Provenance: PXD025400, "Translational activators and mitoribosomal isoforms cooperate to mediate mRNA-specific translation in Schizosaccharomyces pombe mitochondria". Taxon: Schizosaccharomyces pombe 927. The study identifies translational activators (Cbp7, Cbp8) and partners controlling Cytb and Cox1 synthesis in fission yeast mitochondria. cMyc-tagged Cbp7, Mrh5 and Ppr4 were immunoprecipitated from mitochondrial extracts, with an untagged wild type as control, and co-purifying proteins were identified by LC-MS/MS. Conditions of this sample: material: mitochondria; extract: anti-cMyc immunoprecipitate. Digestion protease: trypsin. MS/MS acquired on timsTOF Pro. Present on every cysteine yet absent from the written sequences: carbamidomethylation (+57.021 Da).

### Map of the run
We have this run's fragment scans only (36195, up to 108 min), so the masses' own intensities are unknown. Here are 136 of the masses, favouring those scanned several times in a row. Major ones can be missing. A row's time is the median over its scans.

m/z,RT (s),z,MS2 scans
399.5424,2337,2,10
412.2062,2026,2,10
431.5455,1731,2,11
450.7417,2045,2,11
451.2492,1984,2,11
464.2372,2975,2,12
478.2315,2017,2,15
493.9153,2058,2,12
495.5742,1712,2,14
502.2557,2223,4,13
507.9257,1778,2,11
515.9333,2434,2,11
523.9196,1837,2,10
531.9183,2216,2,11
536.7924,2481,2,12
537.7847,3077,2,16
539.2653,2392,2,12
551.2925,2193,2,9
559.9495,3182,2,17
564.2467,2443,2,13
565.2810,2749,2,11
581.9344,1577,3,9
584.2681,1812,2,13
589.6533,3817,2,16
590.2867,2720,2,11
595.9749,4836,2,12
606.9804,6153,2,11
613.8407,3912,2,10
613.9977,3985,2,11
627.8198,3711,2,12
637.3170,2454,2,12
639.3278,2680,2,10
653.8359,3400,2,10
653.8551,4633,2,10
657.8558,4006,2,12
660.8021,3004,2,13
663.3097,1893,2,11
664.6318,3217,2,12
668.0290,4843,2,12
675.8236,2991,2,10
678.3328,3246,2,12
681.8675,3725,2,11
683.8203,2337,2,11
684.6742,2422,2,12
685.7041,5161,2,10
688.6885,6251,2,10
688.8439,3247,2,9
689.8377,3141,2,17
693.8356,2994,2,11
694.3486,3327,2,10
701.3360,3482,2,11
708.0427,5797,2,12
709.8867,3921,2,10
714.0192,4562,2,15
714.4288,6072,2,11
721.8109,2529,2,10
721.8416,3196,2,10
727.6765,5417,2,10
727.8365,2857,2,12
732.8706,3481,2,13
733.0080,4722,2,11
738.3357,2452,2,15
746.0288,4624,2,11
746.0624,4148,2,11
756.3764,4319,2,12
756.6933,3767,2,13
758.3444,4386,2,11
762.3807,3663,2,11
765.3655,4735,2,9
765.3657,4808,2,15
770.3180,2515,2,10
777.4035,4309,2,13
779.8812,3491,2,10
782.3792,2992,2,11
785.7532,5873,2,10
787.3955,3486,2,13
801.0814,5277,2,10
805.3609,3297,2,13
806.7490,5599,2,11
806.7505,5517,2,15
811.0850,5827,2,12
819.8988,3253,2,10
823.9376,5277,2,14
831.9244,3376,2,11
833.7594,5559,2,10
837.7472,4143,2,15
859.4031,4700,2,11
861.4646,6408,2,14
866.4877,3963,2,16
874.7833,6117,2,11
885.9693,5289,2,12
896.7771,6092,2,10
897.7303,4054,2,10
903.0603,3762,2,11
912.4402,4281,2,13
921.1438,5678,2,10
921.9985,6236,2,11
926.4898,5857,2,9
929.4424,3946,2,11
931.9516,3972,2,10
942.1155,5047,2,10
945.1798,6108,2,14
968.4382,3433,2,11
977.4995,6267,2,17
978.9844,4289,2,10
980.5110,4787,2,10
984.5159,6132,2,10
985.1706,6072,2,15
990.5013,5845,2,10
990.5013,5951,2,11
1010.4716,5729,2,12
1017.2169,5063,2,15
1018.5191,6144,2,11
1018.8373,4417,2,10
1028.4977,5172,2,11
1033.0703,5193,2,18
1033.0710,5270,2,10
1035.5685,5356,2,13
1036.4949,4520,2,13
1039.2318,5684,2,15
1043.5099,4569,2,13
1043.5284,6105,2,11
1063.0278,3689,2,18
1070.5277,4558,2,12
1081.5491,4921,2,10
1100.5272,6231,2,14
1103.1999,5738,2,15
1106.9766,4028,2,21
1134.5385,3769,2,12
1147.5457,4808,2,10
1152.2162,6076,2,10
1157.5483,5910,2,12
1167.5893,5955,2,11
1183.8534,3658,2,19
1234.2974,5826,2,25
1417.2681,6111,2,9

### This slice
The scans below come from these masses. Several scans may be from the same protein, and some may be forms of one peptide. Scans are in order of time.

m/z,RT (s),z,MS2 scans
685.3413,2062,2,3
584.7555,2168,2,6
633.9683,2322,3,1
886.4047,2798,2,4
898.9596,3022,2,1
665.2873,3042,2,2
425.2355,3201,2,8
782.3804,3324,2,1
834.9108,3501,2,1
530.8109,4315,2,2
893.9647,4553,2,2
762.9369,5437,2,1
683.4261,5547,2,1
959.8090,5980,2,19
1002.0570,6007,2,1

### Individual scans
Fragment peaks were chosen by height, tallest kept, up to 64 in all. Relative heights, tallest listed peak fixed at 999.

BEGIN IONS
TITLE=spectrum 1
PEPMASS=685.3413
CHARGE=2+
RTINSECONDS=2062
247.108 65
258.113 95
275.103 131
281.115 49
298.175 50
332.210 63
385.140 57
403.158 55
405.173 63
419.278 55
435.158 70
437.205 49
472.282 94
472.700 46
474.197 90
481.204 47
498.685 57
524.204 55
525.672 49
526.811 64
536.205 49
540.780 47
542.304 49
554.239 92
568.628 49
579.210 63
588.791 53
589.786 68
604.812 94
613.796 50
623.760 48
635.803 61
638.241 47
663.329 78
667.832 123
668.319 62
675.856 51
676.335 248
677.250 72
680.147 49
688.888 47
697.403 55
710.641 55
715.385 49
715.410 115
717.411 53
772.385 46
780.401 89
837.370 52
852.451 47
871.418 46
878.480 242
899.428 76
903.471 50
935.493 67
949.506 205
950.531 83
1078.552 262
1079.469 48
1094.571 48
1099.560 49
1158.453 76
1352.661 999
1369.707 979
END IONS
Candidate: QYEAYSRPEVK, 99%
Explained peaks:
mz,ion
1078.552,y9
676.335,precursor-18^2
878.480,y7
949.506,y8
275.103,b2-17
715.410,y6
472.282,y4
554.239,b9-17^2
474.197,b4-18
697.403,y6-18
403.158,b3-18
638.241,b5-17

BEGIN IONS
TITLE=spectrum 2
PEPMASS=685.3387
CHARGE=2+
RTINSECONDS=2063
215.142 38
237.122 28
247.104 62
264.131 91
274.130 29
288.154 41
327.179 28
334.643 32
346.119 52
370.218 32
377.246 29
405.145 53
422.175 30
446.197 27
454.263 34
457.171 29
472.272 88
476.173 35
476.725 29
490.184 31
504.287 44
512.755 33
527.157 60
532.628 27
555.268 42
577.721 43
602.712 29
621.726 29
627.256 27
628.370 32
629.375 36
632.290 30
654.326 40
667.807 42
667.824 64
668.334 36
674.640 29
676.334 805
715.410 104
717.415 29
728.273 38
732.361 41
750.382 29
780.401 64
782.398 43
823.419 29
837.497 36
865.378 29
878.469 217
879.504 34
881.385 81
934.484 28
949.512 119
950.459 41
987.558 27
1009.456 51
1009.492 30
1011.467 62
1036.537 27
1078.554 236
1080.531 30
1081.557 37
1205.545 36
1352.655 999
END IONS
The same precursor as scan 1 and at about the same time. Shared peaks include that scan's y4, y6, y7, y8 and y9.
Candidate: QYEAYSRPEVK, 99%
Explained peaks:
mz,ion
676.334,precursor-18^2
1078.554,y9
878.469,y7
949.512,y8
715.410,y6
264.131,a2
472.272,y4
881.385,b7-17
1205.545,b10-18
454.263,y4-18
628.370,y5

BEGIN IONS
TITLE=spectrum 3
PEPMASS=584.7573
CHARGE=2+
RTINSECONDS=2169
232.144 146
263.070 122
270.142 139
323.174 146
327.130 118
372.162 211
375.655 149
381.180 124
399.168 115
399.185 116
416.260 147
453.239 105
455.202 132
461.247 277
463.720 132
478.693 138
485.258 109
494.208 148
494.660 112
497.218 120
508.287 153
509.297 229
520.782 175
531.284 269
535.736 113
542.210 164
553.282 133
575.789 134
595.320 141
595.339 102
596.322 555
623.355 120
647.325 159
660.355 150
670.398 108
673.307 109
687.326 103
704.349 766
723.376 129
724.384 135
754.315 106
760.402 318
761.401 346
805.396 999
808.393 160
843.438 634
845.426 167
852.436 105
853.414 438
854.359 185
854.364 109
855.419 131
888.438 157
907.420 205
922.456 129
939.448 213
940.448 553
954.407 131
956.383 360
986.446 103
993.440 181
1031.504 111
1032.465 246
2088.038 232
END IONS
Candidate: M[Oxidation]DTTGWSQAR, 99%
Explained peaks:
mz,ion
805.396,y7
704.349,y6
461.247,y4
647.325,y5
888.438,y8-18
263.070,b2
687.326,y6-17
Likely also present: LNSEQSGIYR (2+), giving y4 508.287, y5 595.320, y6 723.376, y8 939.448

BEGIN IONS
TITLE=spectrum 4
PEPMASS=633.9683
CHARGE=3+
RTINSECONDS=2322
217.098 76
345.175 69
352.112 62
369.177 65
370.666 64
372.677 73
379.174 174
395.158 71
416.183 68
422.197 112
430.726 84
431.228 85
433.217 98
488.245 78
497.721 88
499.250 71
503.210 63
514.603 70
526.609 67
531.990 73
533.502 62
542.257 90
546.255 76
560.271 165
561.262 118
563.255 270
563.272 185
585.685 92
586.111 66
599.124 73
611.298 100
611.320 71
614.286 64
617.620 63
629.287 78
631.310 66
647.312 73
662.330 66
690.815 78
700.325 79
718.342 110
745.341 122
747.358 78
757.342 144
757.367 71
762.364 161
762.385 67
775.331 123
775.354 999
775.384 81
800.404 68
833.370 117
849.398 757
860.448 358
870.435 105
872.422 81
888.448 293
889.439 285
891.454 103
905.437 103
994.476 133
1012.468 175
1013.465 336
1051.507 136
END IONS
Candidate: KSESQASGIYSQAEAESK, 99%
Explained peaks:
mz,ion
775.354,b8
849.398,y8
860.448,a9
888.448,b9
563.272,y5
1012.468,y9
379.174,b8-18^2
560.271,b5
762.364,y7
757.342,b8-18
1051.507,b10
745.341,y7-17
561.262,b11-17^2
718.342,b7
870.435,b9-18
542.257,b5-18
497.721,y9-18^2
700.325,b7-18
546.255,y5-17
372.677,y7-18^2
345.175,b3
416.183,internal-ESQA
631.310,b6
614.286,b6-17

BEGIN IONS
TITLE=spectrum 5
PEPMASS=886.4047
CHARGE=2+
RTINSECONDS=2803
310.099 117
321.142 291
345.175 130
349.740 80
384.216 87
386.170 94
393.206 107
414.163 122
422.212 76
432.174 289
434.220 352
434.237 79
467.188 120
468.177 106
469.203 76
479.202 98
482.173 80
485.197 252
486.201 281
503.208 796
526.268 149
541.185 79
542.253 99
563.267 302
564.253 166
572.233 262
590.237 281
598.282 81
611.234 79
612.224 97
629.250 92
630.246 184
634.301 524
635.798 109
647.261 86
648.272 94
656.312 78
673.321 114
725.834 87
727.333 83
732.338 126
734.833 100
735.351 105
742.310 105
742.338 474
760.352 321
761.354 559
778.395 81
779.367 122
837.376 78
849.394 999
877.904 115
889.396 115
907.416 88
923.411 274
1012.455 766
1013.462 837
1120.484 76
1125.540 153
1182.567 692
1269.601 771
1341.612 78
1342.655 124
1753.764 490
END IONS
Against scan 4, this peptide measures about 128.09 Da lighter. Shared peaks include that scan's y5, y8 and y9. Shifted by that mass: that scan's b5 to 432.174 (b4 here), b8 to 647.261 (b7 here), b9 to 760.352 (b8 here), b10 to 923.411 (b9 here).
Candidate: SESQASGIYSQAEAESK, 99%
Explained peaks:
mz,ion
849.394,y8
1013.462,y9+i
503.208,b5
1269.601,y12
1012.455,y9
1182.567,y11
634.301,y6
742.338,b8-18
434.220,y4
760.352,b8
563.267,y5
432.174,b4
590.237,b6
923.411,b9
572.233,b6-18
485.197,b5-18
630.246,b7-17
1125.540,y10
345.175,y3-18
414.163,b4-18
877.904,precursor-17^2
629.250,b7-18
725.834,y14-18^2
647.261,b7
1120.484,b11-18

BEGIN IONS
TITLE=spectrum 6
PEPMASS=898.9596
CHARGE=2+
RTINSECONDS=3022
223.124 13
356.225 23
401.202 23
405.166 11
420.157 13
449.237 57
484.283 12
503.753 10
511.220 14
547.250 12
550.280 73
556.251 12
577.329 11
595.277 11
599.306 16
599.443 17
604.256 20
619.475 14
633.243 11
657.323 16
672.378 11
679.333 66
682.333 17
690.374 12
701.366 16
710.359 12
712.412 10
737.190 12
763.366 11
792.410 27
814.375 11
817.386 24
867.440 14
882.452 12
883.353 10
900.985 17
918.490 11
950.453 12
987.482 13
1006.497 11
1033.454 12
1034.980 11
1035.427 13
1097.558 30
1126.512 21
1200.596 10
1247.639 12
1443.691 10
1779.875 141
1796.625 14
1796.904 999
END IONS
Candidate: KQVQDTFASIETSSQK, 99%
Explained peaks:
mz,ion
1796.904,precursor
550.280,y5
679.333,y6
449.237,y4
1097.558,y10
792.410,y7
817.386,b15-17^2
356.225,b3
599.306,b5
657.323,y12^2
987.482,b9-18
484.283,b4
1247.639,b11

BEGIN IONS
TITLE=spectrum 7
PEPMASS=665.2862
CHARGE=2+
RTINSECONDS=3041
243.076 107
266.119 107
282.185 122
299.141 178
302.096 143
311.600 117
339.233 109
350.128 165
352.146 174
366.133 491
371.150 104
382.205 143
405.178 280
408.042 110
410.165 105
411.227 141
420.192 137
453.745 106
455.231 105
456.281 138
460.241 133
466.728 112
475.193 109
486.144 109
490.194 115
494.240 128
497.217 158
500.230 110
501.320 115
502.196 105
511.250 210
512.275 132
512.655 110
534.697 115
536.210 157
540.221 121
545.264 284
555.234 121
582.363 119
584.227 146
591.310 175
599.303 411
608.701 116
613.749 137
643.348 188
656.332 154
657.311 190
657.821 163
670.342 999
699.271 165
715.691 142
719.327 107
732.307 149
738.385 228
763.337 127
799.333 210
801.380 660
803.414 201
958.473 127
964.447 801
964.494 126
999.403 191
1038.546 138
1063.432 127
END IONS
Candidate: SDYYMASTYTK, 99%
Explained peaks:
mz,ion
670.342,y6
964.447,y8
801.380,y7
366.133,b3
599.303,y5
411.227,y3
512.275,y4

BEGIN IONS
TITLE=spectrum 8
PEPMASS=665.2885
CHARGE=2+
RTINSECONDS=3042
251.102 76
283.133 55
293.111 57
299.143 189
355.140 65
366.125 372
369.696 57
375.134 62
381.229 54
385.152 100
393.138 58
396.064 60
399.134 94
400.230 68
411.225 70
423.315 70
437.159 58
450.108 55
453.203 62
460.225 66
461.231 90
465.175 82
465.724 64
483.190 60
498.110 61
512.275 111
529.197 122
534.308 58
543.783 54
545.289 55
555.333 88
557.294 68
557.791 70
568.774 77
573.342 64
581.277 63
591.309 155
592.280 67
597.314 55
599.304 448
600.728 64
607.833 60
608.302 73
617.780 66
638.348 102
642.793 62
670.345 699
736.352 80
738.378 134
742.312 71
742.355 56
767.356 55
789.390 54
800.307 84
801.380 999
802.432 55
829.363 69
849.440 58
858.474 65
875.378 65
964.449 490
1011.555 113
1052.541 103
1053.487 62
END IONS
The same precursor as scan 7 and at about the same time. Shared peaks include that scan's b3, y3, y4, y5, y6, y7 and y8.
Candidate: SDYYMASTYTK, 99%
Explained peaks:
mz,ion
801.380,y7
670.345,y6
964.449,y8
599.304,y5
366.125,b3
529.197,b4
512.275,y4
800.307,b7-18
411.225,y3
453.203,internal-STYT

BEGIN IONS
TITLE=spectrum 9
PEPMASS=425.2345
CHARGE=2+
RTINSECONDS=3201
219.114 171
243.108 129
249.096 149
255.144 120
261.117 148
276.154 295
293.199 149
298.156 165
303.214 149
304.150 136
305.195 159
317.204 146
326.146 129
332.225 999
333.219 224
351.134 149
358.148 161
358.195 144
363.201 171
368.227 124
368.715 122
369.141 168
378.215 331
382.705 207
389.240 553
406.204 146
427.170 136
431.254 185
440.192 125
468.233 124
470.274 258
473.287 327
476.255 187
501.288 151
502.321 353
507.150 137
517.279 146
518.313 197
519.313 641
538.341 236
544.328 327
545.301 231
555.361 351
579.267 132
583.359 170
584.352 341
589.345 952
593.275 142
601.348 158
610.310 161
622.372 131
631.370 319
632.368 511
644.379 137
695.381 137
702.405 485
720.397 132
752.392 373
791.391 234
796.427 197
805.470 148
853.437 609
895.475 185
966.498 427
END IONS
Candidate: FAELIEK, 90%
Explained peaks:
mz,ion
389.240,y3
702.405,y6
502.321,y4
631.370,y5
276.154,y2
219.114,b2

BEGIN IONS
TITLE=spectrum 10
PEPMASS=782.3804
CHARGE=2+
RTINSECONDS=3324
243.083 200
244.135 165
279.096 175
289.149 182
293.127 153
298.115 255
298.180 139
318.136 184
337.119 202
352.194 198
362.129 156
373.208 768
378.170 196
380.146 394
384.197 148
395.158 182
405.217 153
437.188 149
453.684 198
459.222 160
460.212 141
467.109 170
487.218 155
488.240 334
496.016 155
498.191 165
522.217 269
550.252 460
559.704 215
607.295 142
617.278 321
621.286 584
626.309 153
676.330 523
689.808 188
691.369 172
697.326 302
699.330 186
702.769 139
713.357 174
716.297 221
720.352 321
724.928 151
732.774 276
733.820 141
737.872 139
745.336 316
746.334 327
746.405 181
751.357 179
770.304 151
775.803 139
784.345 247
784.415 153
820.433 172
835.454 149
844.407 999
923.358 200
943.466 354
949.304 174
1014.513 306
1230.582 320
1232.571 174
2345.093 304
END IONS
Candidate: AVYDTAVVQEDPEK, 99%
Explained peaks:
mz,ion
844.407,y7
373.208,y3
621.286,b6
550.252,b5
380.146,internal-YDT
943.466,y8
488.240,y4
617.278,y5
720.352,b7
1230.582,y11
745.336,y6
1014.513,y9
697.326,y12^2

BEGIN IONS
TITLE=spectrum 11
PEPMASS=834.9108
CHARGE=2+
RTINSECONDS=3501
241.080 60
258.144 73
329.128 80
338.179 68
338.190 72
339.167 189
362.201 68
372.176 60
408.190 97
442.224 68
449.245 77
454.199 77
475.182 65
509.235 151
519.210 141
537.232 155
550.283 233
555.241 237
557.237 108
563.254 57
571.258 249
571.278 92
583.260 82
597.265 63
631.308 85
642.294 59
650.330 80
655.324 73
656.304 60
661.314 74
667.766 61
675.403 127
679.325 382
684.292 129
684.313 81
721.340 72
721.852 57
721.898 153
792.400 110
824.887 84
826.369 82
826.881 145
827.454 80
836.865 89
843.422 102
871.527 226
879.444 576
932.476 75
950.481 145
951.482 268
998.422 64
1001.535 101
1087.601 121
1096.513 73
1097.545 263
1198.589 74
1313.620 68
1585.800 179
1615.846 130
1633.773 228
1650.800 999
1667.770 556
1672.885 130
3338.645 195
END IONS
Compared with scan 6, this peptide measures about 128.10 Da lighter. The peaks in common include scan 6's y5, y6, y7 and y10.
Candidate: QVQDTFASIETSSQK, 99%
Explained peaks:
mz,ion
879.444,y8
679.325,y6
1097.545,y10
555.241,b5-17
550.283,y5
339.167,b3-17
950.481,y9
792.400,y7
454.199,b4-17
932.476,y9-18
661.314,y6-18
1198.589,y11
258.144,y2-17
721.340,y13^2
338.179,b3-18
362.201,y3
1313.620,y12

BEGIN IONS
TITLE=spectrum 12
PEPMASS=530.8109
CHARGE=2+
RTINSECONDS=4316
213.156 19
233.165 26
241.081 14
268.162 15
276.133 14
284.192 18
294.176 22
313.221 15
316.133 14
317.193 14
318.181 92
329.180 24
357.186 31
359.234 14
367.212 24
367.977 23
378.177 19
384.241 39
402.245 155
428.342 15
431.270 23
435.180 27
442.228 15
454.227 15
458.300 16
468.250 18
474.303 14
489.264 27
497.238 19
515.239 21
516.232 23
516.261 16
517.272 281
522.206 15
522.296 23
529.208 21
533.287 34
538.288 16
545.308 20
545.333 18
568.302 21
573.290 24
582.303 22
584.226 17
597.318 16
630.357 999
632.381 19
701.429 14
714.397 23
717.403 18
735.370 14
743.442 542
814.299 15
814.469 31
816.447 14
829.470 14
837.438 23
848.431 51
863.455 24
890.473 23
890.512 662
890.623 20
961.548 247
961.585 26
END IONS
Candidate: VAFILDQVR, 99%
Explained peaks:
mz,ion
630.357,y5
890.512,y7
743.442,y6
517.272,y4
961.548,y8
402.245,y3
318.181,b3
522.296,precursor-17^2
431.270,b4

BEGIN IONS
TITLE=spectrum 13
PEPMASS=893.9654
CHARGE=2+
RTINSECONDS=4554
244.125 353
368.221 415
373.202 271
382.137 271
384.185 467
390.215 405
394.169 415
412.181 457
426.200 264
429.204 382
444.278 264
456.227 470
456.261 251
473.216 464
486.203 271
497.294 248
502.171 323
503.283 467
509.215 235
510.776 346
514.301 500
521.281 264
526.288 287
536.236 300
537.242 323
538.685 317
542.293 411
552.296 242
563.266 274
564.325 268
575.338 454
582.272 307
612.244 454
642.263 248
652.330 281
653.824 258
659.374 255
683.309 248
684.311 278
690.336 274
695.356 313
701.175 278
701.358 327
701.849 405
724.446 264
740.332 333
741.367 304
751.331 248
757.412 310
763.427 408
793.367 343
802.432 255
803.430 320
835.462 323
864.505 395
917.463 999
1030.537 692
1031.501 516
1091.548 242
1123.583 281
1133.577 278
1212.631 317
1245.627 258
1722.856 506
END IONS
Candidate: SLNNLNTIDIDANLEK, 90%
Explained peaks:
mz,ion
917.463,y8
1030.537,y9
514.301,a5
503.283,y4
412.181,b4-17
542.293,b5
429.204,b4
1245.627,y11
802.432,y7

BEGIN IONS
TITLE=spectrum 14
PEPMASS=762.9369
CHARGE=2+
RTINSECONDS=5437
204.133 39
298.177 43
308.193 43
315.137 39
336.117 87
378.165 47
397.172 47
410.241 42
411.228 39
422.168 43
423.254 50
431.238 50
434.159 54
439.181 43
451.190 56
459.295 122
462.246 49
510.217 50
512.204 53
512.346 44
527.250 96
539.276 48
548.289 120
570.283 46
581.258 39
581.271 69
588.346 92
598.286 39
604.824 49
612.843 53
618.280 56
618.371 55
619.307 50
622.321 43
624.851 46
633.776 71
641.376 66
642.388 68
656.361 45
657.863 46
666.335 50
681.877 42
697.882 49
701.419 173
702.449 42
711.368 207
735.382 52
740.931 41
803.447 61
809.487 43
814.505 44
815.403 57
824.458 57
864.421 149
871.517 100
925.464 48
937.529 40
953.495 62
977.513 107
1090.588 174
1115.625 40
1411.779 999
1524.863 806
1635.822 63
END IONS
Candidate: IPLSDNAIIEAALGK, 99%
Explained peaks:
mz,ion
1411.779,y14
1524.863,precursor
711.368,b7
701.419,y7
459.295,y5
527.250,internal-PLSDN
588.346,y6
824.458,b8
697.882,y14-17^2
657.863,y13^2
814.505,y8
298.177,internal-PLS
622.321,b6-18
937.529,b9
598.286,internal-PLSDNA
204.133,y2
Likely also present: DYGVLIEDAGVAFR (2+), giving b3 336.117, y7 735.382, y8 864.421, y10 1090.588

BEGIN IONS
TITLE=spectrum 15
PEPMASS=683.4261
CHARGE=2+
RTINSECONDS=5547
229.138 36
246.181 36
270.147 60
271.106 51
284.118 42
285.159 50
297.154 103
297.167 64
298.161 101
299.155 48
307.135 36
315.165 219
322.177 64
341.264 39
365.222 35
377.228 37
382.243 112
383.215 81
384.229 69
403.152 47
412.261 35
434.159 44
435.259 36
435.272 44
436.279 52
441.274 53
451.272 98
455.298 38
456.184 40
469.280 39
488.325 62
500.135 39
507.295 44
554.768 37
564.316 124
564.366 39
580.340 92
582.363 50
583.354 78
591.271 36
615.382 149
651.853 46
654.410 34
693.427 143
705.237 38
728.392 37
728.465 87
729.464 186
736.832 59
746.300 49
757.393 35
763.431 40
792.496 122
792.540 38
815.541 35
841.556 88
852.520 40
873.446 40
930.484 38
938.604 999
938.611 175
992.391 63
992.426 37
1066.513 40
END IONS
Candidate: LNSLPLLQQLVK, 99%
Explained peaks:
mz,ion
938.604,y8
315.165,b3
615.382,y5
693.427,internal-PLLQQL
297.154,b3-18
841.556,y7
728.465,y6
507.295,b5-18
469.280,internal-QQLV
246.181,y2

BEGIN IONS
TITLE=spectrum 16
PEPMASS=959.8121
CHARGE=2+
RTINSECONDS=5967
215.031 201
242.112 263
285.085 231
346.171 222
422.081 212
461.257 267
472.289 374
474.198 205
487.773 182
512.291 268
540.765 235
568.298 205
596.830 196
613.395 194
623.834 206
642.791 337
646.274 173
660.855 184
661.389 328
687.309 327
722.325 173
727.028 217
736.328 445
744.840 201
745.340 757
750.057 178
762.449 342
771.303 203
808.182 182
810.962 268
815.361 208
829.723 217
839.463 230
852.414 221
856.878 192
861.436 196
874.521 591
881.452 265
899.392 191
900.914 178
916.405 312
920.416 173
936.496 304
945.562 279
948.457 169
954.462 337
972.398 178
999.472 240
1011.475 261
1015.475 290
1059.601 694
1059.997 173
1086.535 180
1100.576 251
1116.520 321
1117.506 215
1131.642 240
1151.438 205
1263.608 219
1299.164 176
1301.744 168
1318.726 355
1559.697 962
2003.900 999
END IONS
Candidate: no reliable match

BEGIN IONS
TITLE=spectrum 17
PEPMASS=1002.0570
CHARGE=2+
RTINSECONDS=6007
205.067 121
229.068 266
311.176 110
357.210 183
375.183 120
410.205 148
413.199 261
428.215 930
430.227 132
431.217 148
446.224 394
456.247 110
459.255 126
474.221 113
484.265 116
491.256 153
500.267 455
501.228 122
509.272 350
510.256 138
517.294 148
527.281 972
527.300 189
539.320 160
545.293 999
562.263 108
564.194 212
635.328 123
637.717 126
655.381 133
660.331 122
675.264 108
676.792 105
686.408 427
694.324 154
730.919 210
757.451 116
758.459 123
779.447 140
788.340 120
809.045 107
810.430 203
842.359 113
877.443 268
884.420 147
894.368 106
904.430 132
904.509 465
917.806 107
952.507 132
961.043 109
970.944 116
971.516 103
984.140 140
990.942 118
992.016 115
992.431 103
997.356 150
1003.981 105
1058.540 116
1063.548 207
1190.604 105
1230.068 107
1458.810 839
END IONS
Candidate: VASSTVPSVASIFAPESLLK, 90%
Explained peaks:
mz,ion
545.293,b6
527.281,b6-18
428.215,b5-18
1458.810,y14
904.509,y8
686.408,y6
446.224,b5
810.430,b9-18
517.294,a6
779.447,y15^2
952.507,y19^2
757.451,y7

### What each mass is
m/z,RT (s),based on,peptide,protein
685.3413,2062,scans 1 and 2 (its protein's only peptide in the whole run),QYEAYSRPEVK,SPAC664.12c (rests on one peptide)
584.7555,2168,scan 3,M[Oxidation]DTTGWSQAR,tef101 (or a close relative)
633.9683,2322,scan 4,KSESQASGIYSQAEAESK,vma10
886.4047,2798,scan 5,SESQASGIYSQAEAESK,vma10
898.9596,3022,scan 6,KQVQDTFASIETSSQK,vma10
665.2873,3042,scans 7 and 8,SDYYMASTYTK,rpn501
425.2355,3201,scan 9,FAELIEK,tef101 (or a close relative)
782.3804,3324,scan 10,AVYDTAVVQEDPEK,rpn501
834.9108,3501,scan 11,QVQDTFASIETSSQK,vma10
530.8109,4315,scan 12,VAFILDQVR,rpn501
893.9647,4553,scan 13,SLNNLNTIDIDANLEK,rpn501
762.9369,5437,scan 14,IPLSDNAIIEAALGK,rpl702
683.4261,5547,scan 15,LNSLPLLQQLVK,rpn501
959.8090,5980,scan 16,unknown,-
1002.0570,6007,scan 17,VASSTVPSVASIFAPESLLK,rpl702

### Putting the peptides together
- Scans 3 and 9: 2 peptides of Elongation factor 1-alpha-A (tef101, P0CT53). These scans cover residues 155-164 and 370-376 of its 460 residues. Each could also come from a close relative.
- Scans 4, 5, 6 and 11: 4 peptides of V-type proton ATPase subunit G (vma10, O74174). These scans cover residues 58-91 of its 108 residues.
- Scans 7, 8, 10, 12, 13 and 15: 5 peptides of 26S proteasome regulatory subunit rpn501 (rpn501, P0CU17). These scans cover residues 19-34, 171-179, 185-195, 237-250 and 284-295 of its 443 residues.
- Scans 14 and 17: 2 peptides of Large ribosomal subunit protein uL30B (rpl702, P25457). These scans cover residues 2-21 and 168-182 of its 250 residues.